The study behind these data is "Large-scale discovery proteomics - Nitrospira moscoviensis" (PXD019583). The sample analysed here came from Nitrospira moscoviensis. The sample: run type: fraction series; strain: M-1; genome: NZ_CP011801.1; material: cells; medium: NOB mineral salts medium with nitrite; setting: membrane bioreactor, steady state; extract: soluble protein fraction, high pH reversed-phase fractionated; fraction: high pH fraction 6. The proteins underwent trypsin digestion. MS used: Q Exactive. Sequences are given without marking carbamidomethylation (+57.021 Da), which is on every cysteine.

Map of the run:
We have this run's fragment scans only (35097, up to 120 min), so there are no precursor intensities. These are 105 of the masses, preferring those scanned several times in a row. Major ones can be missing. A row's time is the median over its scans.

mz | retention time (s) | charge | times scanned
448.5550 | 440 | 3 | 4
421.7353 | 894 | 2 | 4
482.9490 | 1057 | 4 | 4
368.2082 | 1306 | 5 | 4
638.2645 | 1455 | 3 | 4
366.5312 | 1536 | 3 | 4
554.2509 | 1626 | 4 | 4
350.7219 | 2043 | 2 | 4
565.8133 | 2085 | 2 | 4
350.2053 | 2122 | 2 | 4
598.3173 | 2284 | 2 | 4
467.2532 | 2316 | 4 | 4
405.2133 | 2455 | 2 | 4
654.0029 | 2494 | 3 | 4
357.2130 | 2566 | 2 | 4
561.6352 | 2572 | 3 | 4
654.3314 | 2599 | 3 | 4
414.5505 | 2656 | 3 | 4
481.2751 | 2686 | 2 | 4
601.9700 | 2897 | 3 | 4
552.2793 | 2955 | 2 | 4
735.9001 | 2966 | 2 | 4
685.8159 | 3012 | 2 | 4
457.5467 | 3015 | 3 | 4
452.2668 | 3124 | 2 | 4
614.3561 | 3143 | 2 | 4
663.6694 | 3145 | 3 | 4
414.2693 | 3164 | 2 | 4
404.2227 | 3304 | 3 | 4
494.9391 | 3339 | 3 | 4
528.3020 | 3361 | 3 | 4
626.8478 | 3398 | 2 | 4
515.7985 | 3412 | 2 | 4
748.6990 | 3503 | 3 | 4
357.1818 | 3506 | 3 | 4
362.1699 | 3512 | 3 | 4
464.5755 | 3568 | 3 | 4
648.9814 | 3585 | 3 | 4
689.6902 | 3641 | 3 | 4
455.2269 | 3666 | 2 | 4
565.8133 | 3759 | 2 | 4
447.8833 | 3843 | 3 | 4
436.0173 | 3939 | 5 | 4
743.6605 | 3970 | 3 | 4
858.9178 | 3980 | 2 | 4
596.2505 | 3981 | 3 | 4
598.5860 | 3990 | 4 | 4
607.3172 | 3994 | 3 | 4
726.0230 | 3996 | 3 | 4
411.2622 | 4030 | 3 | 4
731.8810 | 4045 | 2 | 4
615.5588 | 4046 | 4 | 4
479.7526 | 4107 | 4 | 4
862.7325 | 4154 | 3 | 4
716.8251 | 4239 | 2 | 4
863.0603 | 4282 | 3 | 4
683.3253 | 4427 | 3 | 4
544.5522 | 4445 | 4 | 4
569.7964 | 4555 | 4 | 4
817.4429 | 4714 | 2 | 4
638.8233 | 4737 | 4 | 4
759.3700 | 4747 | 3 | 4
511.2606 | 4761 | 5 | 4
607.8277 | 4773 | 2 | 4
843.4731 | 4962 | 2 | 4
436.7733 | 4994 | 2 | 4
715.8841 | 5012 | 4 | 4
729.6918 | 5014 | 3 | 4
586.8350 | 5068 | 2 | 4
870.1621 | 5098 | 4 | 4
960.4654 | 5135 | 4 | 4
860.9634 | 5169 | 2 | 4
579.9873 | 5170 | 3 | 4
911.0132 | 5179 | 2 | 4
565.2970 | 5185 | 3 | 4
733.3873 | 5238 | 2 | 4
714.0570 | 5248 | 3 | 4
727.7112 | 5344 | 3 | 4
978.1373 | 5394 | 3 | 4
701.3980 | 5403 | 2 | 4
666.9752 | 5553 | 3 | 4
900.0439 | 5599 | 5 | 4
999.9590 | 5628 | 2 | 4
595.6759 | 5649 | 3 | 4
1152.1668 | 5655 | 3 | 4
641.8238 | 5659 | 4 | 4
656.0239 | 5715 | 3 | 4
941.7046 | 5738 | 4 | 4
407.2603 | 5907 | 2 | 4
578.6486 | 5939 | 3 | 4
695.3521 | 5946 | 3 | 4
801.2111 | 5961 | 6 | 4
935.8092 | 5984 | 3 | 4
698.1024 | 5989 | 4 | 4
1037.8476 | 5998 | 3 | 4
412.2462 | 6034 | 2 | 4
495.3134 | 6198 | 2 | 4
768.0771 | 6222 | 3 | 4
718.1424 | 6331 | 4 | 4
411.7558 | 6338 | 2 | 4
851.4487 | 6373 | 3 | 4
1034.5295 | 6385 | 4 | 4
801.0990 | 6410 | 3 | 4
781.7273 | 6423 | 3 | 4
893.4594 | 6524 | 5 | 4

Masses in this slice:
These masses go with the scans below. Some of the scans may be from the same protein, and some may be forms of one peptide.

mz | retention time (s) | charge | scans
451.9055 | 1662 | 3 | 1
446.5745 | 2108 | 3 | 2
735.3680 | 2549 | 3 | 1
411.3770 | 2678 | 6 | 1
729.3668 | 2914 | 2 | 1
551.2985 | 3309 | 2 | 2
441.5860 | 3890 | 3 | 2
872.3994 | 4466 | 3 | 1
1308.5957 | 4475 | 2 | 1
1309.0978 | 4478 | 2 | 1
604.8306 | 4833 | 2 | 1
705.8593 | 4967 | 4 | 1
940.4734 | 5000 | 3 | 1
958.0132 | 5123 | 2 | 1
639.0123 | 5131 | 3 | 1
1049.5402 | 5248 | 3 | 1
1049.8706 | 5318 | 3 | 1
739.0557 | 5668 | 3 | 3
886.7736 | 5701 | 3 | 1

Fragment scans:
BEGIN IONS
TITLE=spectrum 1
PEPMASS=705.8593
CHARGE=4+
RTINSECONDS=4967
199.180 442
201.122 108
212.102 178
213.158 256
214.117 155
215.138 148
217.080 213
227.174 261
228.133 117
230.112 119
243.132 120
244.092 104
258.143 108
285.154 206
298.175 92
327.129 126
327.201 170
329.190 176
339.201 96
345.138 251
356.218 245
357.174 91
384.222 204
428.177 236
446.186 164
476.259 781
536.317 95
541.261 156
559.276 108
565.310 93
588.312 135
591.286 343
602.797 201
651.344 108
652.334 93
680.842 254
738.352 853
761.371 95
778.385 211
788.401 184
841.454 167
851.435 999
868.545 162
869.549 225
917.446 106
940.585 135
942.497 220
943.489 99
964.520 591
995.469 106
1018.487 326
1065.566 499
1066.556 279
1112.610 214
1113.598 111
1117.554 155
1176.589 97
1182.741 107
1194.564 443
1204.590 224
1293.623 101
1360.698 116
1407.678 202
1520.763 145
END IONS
Matches:
1. KFYQGPGPLEAASLGVSVTEHDVVYR as its M+1 isotope	0.90
Peaks accounted for: y4 536.317, y10++ 602.797, y5 651.344, y11++ 652.334, y12++ 680.842, b7 778.385, y6 788.401, y7 917.446, b19-NH3++ 943.489, y8 1018.487, b10 1117.554, y10 1204.590

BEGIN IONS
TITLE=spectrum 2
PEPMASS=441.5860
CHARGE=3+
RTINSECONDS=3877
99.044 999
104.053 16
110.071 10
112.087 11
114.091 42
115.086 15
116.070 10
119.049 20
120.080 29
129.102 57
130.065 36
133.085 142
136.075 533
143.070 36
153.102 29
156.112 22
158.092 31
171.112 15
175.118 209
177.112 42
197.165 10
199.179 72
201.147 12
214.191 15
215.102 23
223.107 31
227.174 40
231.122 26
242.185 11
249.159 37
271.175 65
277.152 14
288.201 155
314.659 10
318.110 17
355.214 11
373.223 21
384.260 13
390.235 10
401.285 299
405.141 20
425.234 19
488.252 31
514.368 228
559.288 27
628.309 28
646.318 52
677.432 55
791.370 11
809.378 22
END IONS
Matches:
1. KLMDASYLILR	0.99
Peaks accounted for: immonium M 104.053, immonium R-NH3 112.087, immonium Y 136.075, y1-NH3 158.092, y1 175.118, int LI-CO 199.179, y3++ 201.147, a2 214.191, int LI 227.174, b2 242.185, int YL-CO 249.159, y2-NH3 271.175, int YL 277.152, y2 288.201, b6-H2O++ 314.659, int MDA 318.110, b3-H2O 355.214, b3 373.223, y3-NH3 384.260, int YLI 390.235, y3 401.285, int MDAS 405.141, b4 488.252, y4 514.368, b5 559.288, b6-H2O 628.309, b6 646.318, y5 677.432, b7-H2O 791.370, b7 809.378

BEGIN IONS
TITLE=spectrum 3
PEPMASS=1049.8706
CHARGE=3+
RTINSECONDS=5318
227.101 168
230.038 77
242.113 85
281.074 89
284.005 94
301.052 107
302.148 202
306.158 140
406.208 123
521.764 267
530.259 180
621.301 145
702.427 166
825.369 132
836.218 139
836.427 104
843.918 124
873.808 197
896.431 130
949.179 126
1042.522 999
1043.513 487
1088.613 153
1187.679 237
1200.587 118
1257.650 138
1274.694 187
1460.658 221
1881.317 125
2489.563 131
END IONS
Matches:
1. LLAPHGITVN[Deamidated]AVSPGFIDSGSAPPEELAGMAK	0.55
2. another sequence or form	0.45
Peaks accounted for: int PE 227.101, int SPG 242.113, int PGF 302.148, y4 406.208, y10++ 521.764, int PGFID 530.259, b7 702.427, y10 1042.522, b11 1088.613, b12 1187.679, y12 1200.587, b13 1274.694

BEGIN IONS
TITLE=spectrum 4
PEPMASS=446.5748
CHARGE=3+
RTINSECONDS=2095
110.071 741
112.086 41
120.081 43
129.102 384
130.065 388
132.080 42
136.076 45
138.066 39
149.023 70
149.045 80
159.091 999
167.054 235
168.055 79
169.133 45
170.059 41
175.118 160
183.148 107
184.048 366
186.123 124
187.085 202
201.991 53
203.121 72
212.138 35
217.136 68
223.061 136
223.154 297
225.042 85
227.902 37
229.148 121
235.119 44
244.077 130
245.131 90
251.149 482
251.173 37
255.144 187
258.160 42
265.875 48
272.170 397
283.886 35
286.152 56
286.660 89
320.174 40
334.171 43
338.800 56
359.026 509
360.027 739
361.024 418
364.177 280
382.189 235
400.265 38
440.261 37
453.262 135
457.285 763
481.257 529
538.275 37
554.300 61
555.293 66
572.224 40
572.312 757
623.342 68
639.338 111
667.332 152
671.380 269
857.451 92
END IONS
Matches:
1. HLMVWVN[Deamidated]GKPR	0.99
Peaks accounted for: immonium H 110.071, immonium R-NH3 112.086, immonium W 159.091, y1 175.118, int GK 186.123, int LM-CO 217.136, a2 223.154, y4++ 229.148, int LM 245.131, b2 251.149, y2-NH3 255.144, int VW-CO 258.160, y2 272.170, int VW 286.152, y5++ 286.660, b5++ 334.171, b3-H2O 364.177, b3 382.189, y3 400.265, y4-NH3 440.261, a4 453.262, y4 457.285, b4 481.257, y5 572.312, a5 639.338, b5 667.332, y6 671.380, y7 857.451

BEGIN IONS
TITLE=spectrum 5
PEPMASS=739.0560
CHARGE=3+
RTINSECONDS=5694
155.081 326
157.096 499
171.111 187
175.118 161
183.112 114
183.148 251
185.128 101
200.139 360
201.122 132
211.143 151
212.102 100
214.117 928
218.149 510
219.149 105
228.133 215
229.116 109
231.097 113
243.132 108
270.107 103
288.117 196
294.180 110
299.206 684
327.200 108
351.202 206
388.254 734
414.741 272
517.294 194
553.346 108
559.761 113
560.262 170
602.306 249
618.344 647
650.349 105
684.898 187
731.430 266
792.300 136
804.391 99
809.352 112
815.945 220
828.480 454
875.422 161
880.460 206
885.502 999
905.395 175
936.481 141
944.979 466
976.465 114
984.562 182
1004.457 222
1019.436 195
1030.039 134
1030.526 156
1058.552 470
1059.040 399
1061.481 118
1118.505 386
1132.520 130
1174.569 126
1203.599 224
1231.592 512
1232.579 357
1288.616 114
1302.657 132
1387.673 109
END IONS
Matches:
1. VGGIEEFDRDLVGPLTEGLAK	0.99
Peaks accounted for: int GP 155.081, b2 157.096, int GI 171.111, int PL-CO 183.148, int LA 185.128, y2-H2O 200.139, y2-NH3 201.122, int PL 211.143, b3 214.117, y2 218.149, int GGI 228.133, int DL 229.116, int TE 231.097, int IE 243.132, int TEG-H2O 270.107, int TEG 288.117, a4 299.206, b4 327.200, y4 388.254, y8++ 414.741, y5 517.294, b10++ 559.761, y6 618.344, y13++ 684.898, y7 731.430, y15++ 815.945, y8 828.480, y16++ 880.460, y9 885.502, y17-NH3++ 936.481, y17++ 944.979, y10 984.562, y19++ 1030.039, y20++ 1058.552, b10 1118.505, a11 1203.599, b11 1231.592, b13 1387.673

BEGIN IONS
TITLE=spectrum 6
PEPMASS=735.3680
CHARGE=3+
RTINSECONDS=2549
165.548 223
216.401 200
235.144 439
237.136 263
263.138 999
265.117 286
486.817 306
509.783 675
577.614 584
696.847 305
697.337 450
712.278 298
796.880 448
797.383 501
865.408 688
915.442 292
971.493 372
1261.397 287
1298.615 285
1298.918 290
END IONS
Matches:
1. YVIVHAEGMADHPRPELGGR	0.90
Peaks accounted for: a2 235.144, int VH 237.136, b2 263.138, y9++ 509.783, y13++ 696.847, y15++ 796.880, y15++ isotope 797.383, y16++ 865.408, y18++ 971.493

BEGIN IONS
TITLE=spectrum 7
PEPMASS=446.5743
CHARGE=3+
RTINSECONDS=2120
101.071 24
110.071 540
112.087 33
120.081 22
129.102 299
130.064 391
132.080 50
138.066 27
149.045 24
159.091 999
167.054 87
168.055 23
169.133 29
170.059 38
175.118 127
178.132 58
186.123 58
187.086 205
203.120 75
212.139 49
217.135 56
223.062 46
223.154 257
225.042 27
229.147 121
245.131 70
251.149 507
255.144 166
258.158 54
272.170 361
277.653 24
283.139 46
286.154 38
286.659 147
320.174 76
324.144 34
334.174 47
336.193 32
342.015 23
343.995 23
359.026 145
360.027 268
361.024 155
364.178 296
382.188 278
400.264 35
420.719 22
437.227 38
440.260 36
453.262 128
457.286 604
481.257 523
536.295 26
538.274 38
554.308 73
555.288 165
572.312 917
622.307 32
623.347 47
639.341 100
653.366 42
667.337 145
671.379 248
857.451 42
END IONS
Same precursor as scan 4 and at about the same time. The peaks in common include that scan's y2, y3, y4, y4++, y5, y5++, y6 and y7.
Matches:
1. HLMVWVN[Deamidated]GKPR	0.99
Peaks accounted for: immonium H 110.071, immonium R-NH3 112.087, immonium W 159.091, y1 175.118, int GK 186.123, int LM-CO 217.135, a2 223.154, y4++ 229.147, int LM 245.131, b2 251.149, y2-NH3 255.144, int VW-CO 258.158, y2 272.170, int VW 286.154, y5++ 286.659, b5++ 334.174, y6++ 336.193, b3-H2O 364.178, b3 382.188, y3 400.264, y7-NH3++ 420.719, y4-NH3 440.260, a4 453.262, y4 457.286, b4 481.257, y5-NH3 555.288, y5 572.312, a5 639.341, b5 667.337, y6 671.379, y7 857.451

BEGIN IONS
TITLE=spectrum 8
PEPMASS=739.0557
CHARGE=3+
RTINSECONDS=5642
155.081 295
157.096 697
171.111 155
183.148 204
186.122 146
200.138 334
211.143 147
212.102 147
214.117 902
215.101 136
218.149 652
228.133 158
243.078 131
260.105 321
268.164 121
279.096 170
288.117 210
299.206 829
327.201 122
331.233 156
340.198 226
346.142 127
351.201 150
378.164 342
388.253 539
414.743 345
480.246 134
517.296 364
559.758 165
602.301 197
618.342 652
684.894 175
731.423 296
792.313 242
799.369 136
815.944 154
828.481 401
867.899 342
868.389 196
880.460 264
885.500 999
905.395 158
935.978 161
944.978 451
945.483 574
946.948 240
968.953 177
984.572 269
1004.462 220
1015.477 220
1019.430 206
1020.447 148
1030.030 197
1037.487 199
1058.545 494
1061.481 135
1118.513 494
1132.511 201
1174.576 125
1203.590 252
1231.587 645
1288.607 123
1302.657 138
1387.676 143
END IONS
The same precursor as scan 5. The peaks in common include scan 5's y9, y10, y13++, y15++, y16++, y17++, y19++ and y20++.
Matches:
1. VGGIEEFDRDLVGPLTEGLAK	0.99
Peaks accounted for: int GP 155.081, b2 157.096, int GI 171.111, int PL-CO 183.148, a3 186.122, y2-H2O 200.138, int PL 211.143, b3 214.117, y2 218.149, int GGI 228.133, int GPL 268.164, int TEG 288.117, a4 299.206, b4 327.201, y3 331.233, y4 388.253, y8++ 414.743, y5 517.296, b10++ 559.758, y6 618.342, y13++ 684.894, y7 731.423, y15++ 815.944, y8 828.481, y16++ 880.460, y9 885.500, y17-H2O++ 935.978, y17++ 944.978, y17++ isotope 945.483, y10 984.572, y19++ 1030.030, y20++ 1058.545, b10 1118.513, a11 1203.590, b11 1231.587, b13 1387.676

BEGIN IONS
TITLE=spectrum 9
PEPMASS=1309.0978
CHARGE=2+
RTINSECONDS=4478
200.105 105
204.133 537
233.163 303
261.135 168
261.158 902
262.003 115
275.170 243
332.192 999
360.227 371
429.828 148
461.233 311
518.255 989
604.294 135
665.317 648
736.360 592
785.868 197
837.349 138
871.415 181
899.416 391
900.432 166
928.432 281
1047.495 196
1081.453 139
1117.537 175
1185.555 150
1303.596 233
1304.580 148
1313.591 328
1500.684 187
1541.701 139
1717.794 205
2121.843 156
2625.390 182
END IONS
Matches:
1. FLVVCDHGEGAQGQAFYAFGEGAGK as its M+2 isotope	0.65
2. FLVVCDHGEGAQGQ[Deamidated]AFYAFGEGAGK as its M+1 isotope	0.30
Peaks accounted for under the best match: int AQ 200.105, y2 204.133, a2 233.163, b2 261.158, y3 275.170, y4 332.192, b3 360.227, y5 461.233, y6 518.255, y7 665.317, y8 736.360, b7 871.415, y9 899.416, a8 900.432, b8 928.432, y11 1117.537, b11 1185.555, b12 1313.591, y16-NH3 1541.701

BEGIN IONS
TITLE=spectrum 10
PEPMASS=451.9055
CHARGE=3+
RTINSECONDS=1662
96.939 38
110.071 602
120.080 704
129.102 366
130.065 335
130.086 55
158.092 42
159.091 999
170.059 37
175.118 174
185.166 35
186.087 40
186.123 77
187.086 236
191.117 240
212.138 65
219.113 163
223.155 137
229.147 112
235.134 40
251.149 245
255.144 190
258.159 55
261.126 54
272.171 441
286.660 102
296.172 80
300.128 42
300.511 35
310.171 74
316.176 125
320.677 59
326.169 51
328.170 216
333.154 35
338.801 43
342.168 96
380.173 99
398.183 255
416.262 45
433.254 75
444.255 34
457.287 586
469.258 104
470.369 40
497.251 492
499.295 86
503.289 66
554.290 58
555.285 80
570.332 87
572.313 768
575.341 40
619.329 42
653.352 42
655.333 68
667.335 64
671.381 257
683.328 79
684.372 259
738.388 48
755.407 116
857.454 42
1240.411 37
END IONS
Relative to scan 4, the neutral mass is about 15.99 Da heavier. Shared peaks include that scan's y1, y2, y4, y4++, y5, y5++, y6 and y7. Moved by the same mass, divided by the ion's charge: scan 4's b3 to 398.183, b4 to 497.251, b5 to 683.328, b5++ to 342.168.
Matches:
1. HLM[Oxidation]VWVN[Deamidated]GKPR	0.99
Peaks accounted for: immonium H 110.071, y1-NH3 158.092, immonium W 159.091, y1 175.118, int GK 186.123, a2 223.155, y4++ 229.147, b2 251.149, y2-NH3 255.144, int LM[Oxidation] 261.126, y2 272.171, y5++ 286.660, b5++ 342.168, b3-H2O 380.173, b3 398.183, b4-CH4SO 433.254, y4 457.287, a4 469.258, b4 497.251, y5-NH3 555.285, y5 572.313, b5-CH4SO 619.329, a5 655.333, y6 671.381, b5 683.328, y7 857.454

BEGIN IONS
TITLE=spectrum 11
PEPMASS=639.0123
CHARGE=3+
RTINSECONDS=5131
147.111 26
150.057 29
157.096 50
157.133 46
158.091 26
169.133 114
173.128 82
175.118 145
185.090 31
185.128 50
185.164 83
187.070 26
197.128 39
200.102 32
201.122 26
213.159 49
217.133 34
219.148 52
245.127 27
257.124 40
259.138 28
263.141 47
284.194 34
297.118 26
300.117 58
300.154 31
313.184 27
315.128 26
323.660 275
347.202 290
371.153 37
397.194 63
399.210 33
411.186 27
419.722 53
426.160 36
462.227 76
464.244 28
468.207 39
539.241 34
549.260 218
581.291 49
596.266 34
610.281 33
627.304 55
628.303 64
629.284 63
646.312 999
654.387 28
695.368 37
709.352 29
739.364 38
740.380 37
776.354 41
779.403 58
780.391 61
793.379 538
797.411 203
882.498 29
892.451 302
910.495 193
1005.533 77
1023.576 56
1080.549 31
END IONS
Matches:
1. LAQQGELGLLVFPSDATR	0.99
Peaks accounted for: int PS-CO 157.096, a2 157.133, y1-NH3 158.091, y1 175.118, int PS 185.090, b2 185.128, int LV-CO 185.164, int GE 187.070, int AQ 200.102, int LV 213.159, int FP-CO 217.133, int FP 245.127, int QQ 257.124, y2-NH3 259.138, int LGL 284.194, int QGE-H2O 297.118, int PSD 300.117, int GEL 300.154, b3 313.184, int QGE 315.128, y6++ 323.660, y3 347.202, int PSDA 371.153, y7++ 397.194, y4 462.227, y5 549.260, b6-NH3 610.281, b6 627.304, y6-H2O 628.303, y6-NH3 629.284, y6 646.312, y7-NH3 776.354, b8-H2O 779.403, b8-NH3 780.391, y7 793.379, b8 797.411, a9 882.498, y8 892.451, b9 910.495, y9 1005.533, b10 1023.576

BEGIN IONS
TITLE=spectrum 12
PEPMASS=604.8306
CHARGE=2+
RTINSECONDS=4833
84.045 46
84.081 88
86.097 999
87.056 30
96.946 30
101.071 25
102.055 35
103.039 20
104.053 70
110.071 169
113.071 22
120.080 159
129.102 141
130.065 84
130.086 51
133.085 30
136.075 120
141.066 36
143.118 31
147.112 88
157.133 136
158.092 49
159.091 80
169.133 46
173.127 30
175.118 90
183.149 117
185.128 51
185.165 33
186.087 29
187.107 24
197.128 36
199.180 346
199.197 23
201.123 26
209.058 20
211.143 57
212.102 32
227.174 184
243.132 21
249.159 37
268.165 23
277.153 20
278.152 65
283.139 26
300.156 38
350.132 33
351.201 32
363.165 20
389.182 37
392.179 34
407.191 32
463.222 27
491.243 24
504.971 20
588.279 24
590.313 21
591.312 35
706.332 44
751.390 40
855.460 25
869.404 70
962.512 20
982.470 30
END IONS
Matches:
1. LLIYDALEMK	0.99
Peaks accounted for: immonium E-H2O 84.045, immonium K-NH3 84.081, immonium L/I 86.097, immonium E 102.055, immonium M 104.053, y1-H2O 129.102, y1-NH3 130.086, immonium Y 136.075, y1 147.112, int AL-CO 157.133, int AL 185.128, a2 199.180, b2 227.174, int LE 243.132, int IY-CO 249.159, int IY 277.153, y2 278.152, int DAL 300.156, int YDA 350.132, y3-H2O 389.182, int IYD 392.179, y3 407.191, y5 591.312, y7 869.404

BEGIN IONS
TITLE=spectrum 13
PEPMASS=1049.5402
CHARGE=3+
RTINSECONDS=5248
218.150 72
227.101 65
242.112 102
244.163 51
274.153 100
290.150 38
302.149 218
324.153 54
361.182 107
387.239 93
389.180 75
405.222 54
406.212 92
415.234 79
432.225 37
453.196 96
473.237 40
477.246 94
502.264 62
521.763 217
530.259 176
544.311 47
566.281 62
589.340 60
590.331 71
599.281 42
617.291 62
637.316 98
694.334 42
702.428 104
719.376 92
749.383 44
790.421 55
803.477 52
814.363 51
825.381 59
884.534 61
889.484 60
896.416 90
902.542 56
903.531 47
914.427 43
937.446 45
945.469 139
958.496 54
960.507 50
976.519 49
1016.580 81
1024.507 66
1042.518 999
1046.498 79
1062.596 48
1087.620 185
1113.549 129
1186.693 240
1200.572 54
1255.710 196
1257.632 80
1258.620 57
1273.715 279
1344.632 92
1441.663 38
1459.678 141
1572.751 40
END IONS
Matches:
1. LLAPHGITVNAVSPGFIDSGSAPPEELAGMAK	0.99
Peaks accounted for: y2 218.150, int PE 227.101, int SPG 242.112, int PGF 302.149, int PPE 324.153, y4-NH3 389.180, int PHGI 405.222, y4 406.212, int PGFI 415.234, int PPEE 453.196, y9++ 473.237, y5 477.246, y10++ 521.763, int PGFID 530.259, b11++ 544.311, int PPEEL 566.281, b6 589.340, y6 590.331, int PGFIDS 617.291, int PPEELA 637.316, b7 702.428, y7 719.376, b8 803.477, b9-H2O 884.534, b9 902.542, y19++ 937.446, y9 945.469, b10 1016.580, y10-H2O 1024.507, y10 1042.518, b11 1087.620, y11 1113.549, b12 1186.693, y12 1200.572, b13-H2O 1255.710, y13 1257.632, b13 1273.715, y14 1344.632, y15-H2O 1441.663, y15 1459.678, y16 1572.751

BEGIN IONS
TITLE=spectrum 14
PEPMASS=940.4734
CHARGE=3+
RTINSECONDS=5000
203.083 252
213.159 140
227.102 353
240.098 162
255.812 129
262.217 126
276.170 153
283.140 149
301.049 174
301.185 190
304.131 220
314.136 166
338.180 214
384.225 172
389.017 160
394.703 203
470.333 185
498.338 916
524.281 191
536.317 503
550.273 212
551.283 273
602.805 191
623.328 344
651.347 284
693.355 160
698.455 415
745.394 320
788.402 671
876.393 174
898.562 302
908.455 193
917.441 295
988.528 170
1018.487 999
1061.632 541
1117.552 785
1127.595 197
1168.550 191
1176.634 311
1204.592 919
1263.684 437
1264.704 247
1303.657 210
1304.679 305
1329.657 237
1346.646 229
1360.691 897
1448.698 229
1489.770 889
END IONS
Matches:
1. KFYQGPGPLEAASLGVSVTEHDVVYR	0.90
Peaks accounted for: b2 276.170, int QGP 283.140, y2 338.180, y6++ 394.703, y4 536.317, b4-NH3 550.273, y10++ 602.805, y5 651.347, y6 788.402, y7 917.441, b9 988.528, y8 1018.487, b10 1117.552, y10 1204.592, y11 1303.657, b13-NH3 1329.657, y12 1360.691

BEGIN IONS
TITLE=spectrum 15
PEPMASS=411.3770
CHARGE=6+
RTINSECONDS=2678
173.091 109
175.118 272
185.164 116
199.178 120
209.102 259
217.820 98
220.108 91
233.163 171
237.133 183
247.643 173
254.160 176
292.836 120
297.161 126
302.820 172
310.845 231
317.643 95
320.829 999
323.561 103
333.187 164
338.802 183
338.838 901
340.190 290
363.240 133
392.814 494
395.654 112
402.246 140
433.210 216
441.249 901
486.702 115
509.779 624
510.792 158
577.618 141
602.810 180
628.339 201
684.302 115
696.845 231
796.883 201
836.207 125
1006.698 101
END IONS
Compared with scan 6, the neutral mass is about 259.14 Da heavier. Shared peaks include that scan's y9++, y13++ and y15++.
Matches:
1. MKYVIVHAEGMADHPRPELGGR	0.90
Peaks accounted for: y1 175.118, y9+++ 340.190, y4 402.246, y8++ 441.249, y9++ 509.779, y11++ 602.810, y6 628.339, y13++ 696.845, y15++ 796.883

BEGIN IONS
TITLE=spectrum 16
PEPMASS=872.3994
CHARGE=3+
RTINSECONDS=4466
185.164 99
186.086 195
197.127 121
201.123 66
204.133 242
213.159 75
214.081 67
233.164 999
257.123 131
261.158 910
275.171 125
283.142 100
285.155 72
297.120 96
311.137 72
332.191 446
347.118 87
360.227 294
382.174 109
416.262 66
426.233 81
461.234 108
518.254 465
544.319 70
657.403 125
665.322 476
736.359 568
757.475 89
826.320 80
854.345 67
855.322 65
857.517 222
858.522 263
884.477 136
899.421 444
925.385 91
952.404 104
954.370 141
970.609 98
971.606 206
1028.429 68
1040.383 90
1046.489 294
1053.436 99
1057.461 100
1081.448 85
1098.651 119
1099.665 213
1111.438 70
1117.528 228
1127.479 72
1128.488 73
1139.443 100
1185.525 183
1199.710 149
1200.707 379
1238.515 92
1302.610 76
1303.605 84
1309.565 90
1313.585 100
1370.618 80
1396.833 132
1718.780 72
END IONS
Matches:
1. FLVVCDHGEGAQGQAFYAFGEGAGK	0.99
Peaks accounted for: int LV-CO 185.164, int QG 186.086, y2 204.133, int LV 213.159, a2 233.164, int GAQ 257.123, b2 261.158, y3 275.171, int FY-CO 283.142, int FY 311.137, y4 332.191, b3 360.227, int AFY 382.174, y5 461.234, y6 518.254, y7 665.322, y8 736.359, y9 899.421, y10 1046.489, y11 1117.528, y22++ 1128.488, b11 1185.525, y13 1302.610, y13 isotope 1303.605, b12 1313.585, b13 1370.618
Looks chimeric with: SSGDPVTQITVLQGAIR, 2+, precursor 871.47. Ions: b4 347.118, y4 416.262, y5 544.319, y6 657.403, y8 857.517, y10 1098.651, y11 1199.710

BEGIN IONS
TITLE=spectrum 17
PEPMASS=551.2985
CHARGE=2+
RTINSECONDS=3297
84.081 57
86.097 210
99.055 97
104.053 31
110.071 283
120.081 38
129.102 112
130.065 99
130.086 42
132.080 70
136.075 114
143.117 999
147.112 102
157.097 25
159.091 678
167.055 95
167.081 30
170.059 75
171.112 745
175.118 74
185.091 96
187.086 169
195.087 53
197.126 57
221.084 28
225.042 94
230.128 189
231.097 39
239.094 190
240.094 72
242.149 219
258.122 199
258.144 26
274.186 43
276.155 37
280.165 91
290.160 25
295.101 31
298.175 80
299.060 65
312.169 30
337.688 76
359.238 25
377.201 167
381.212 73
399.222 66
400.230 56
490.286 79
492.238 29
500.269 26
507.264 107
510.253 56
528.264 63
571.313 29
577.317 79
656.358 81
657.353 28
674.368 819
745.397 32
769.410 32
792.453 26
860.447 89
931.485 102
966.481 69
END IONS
Matches:
1. AVAWPSLTEK	0.99
Peaks accounted for: immonium K-NH3 84.081, immonium L/I 86.097, y1-H2O 129.102, y1-NH3 130.086, a2 143.117, y1 147.112, int PS-CO 157.097, immonium W 159.091, int PS-H2O 167.081, b2 171.112, int PS 185.091, int AW-CO 230.128, int TE 231.097, b3 242.149, int AW 258.122, y2-H2O 258.144, y2 276.155, int PSL-H2O 280.165, int PSL 298.175, y6++ 337.688, y3 377.201, int PSLT 399.222, y4 490.286, b5-H2O 507.264, int PSLTE 528.264, y5 577.317, y6-H2O 656.358, y6 674.368, y7 860.447, y8 931.485

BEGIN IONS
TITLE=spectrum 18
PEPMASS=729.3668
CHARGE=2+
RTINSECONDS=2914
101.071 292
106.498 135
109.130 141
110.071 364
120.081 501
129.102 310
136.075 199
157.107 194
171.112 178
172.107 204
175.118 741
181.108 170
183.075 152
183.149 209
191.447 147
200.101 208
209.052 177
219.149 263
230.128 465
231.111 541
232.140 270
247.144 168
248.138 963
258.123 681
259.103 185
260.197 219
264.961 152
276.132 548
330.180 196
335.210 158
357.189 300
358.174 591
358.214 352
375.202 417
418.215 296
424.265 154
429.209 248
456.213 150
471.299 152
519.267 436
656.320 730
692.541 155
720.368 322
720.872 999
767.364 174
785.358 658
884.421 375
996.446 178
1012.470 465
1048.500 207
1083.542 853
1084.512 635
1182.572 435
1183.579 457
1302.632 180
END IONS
Matches:
1. QFVAQVEHTWGR	0.99
Peaks accounted for: a1 101.071, immonium H 110.071, immonium F 120.081, y1-H2O 157.107, int VA 171.112, int AQ-CO 172.107, y1 175.118, int AQ 200.101, int FV-CO 219.149, y2 232.140, int FV 247.144, a2 248.138, b2-H2O 258.123, b2-NH3 259.103, b2 276.132, b3-H2O 357.189, b3-NH3 358.174, b3 375.202, y3 418.215, b4-NH3 429.209, y4 519.267, y5 656.320, p-H2O++ 720.368, y6-H2O 767.364, y6 785.358, y7 884.421, y9 1083.542, y10 1182.572, y10 isotope 1183.579

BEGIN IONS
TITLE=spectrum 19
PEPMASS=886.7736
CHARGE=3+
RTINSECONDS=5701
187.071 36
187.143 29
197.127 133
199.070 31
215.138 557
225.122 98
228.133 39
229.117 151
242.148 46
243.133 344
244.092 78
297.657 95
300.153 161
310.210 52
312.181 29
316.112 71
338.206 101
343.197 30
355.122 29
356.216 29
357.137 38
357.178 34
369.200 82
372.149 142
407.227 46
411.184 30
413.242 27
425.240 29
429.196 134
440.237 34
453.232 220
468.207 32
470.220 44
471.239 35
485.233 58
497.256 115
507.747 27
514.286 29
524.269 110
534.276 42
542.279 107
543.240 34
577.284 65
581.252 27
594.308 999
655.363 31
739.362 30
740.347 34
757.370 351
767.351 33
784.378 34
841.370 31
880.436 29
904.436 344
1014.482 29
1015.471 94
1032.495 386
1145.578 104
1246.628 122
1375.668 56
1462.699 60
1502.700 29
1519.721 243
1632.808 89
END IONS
Matches:
1. ELIDAINEQLGSETIQFYPGAGHR	0.99
Peaks accounted for: int DA 187.071, a2 215.138, b2-H2O 225.122, int IN 228.133, int ID 229.117, int QL 242.148, b2 243.133, int NE 244.092, y6++ 297.657, int IDA 300.153, b3-H2O 338.206, int TIQ 343.197, b3 356.216, int INE 357.178, y3 369.200, int NEQ 372.149, y4 440.237, b4-H2O 453.232, b4 471.239, int INEQ 485.233, y5 497.256, a5 514.286, b5-H2O 524.269, b5 542.279, y6-NH3 577.284, y6 594.308, b6 655.363, y7-NH3 740.347, y7 757.370, b8-H2O 880.436, y8 904.436, y9-NH3 1015.471, y9 1032.495, y10 1145.578, y11 1246.628, y12 1375.668, y13 1462.699, y14-NH3 1502.700, y14 1519.721, y15 1632.808

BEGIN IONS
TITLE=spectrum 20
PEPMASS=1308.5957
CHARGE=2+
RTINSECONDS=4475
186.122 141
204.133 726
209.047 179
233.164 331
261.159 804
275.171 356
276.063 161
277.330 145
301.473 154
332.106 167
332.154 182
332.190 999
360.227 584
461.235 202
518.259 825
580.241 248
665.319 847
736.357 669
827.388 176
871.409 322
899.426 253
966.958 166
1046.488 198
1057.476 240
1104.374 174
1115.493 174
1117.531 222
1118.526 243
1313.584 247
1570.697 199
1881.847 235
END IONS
Matches:
1. FLVVCDHGEGAQGQAFYAFGEGAGK as its M+1 isotope	0.95
Peaks accounted for: y2-H2O 186.122, y2 204.133, a2 233.164, b2 261.159, y3 275.171, int CD 276.063, y4 332.190, b3 360.227, y5 461.235, y6 518.259, y7 665.319, y8 736.357, b7 871.409, y9 899.426, y10 1046.488, b9 1057.476, y11 1117.531, y11 isotope 1118.526, b12 1313.584, y19 1881.847

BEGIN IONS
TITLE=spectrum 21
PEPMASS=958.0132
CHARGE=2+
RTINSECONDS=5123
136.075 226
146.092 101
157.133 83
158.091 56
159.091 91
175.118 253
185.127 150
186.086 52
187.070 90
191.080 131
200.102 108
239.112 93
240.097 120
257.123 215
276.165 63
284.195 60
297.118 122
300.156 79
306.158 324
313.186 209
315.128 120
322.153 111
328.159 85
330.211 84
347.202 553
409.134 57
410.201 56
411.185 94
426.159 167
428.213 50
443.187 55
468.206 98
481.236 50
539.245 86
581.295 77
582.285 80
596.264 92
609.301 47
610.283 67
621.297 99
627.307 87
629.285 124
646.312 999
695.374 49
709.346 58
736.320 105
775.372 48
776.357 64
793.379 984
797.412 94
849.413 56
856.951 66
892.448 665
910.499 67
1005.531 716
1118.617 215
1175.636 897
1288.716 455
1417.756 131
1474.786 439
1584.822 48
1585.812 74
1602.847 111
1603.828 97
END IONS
Same neutral mass as scan 11, at another charge and at about the same time. Recurring here: that scan's b8, b9, y1, y3, y6, y7, y8 and y9.
Matches:
1. LAQQGELGLLVFPSDATR	0.99
Peaks accounted for: a2 157.133, y1-NH3 158.091, y1 175.118, b2 185.127, int QG 186.086, int GE 187.070, int AQ 200.102, int QQ 257.123, y2 276.165, int LGL 284.195, int QGE-H2O 297.118, int GEL 300.156, b3 313.186, int QGE 315.128, int AQQ 328.159, y3 347.202, int QGEL 428.213, int QQGE 443.187, b5-NH3 481.236, b6-H2O 609.301, b6-NH3 610.283, b6 627.307, y6-NH3 629.285, y6 646.312, y7-H2O 775.372, y7-NH3 776.357, y7 793.379, b8 797.412, y16-H2O++ 856.951, y8 892.448, b9 910.499, y9 1005.531, y10 1118.617, y11 1175.636, y12 1288.716, y13 1417.756, y14 1474.786, y15-H2O 1584.822, y15-NH3 1585.812, y15 1602.847

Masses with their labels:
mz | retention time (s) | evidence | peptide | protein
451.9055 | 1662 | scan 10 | HLM[Oxidation]VWVN[Deamidated]GKPR | apgM
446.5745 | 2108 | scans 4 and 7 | HLMVWVN[Deamidated]GKPR | apgM
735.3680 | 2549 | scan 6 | YVIVHAEGMADHPRPELGGR | apgM
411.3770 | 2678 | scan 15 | MKYVIVHAEGMADHPRPELGGR | apgM
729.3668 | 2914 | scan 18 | QFVAQVEHTWGR | fabG
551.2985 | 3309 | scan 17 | AVAWPSLTEK | apgM
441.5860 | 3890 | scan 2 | KLMDASYLILR | apgM
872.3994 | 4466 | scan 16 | FLVVCDHGEGAQGQAFYAFGEGAGK | apgM
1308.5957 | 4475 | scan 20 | FLVVCDHGEGAQGQAFYAFGEGAGK as its M+1 isotope | apgM
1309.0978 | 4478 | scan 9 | FLVVCDHGEGAQGQAFYAFGEGAGK as its M+2 isotope (uncertain) | apgM
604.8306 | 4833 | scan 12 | LLIYDALEMK | moeB
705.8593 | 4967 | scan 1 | KFYQGPGPLEAASLGVSVTEHDVVYR as its M+1 isotope | apgM
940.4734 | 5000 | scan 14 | KFYQGPGPLEAASLGVSVTEHDVVYR | apgM
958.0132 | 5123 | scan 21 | LAQQGELGLLVFPSDATR | apgM
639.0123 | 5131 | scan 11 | LAQQGELGLLVFPSDATR | apgM
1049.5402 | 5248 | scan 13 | LLAPHGITVNAVSPGFIDSGSAPPEELAGMAK | fabG
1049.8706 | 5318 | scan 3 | LLAPHGITVN[Deamidated]AVSPGFIDSGSAPPEELAGMAK (uncertain) | fabG, if the peptide is right
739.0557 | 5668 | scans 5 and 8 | VGGIEEFDRDLVGPLTEGLAK | apgM
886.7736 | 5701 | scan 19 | ELIDAINEQLGSETIQFYPGAGHR | apgM

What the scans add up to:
- Scans 1, 2, 4, 5, 6, 7, 8, 9, 10, 11, 14, 15, 16, 17, 19, 20 and 21: 10 peptides of Putative 2,3-bisphosphoglycerate-independent phosphoglycerate mutase (apgM, A0A0K2GIS0). These scans cover residues 1-22, 36-53, 70-95, 136-170, 199-209, 236-245, 318-338 and 344-368 of its 403 residues.
- Scans 13 and 18: 2 peptides of 3-oxoacyl-(Acyl-carrier-protein) reductase (fabG, A0A0K2GHN6). These scans cover residues 70-81 and 172-203 of its 244 residues. Scan 3 may belong here too.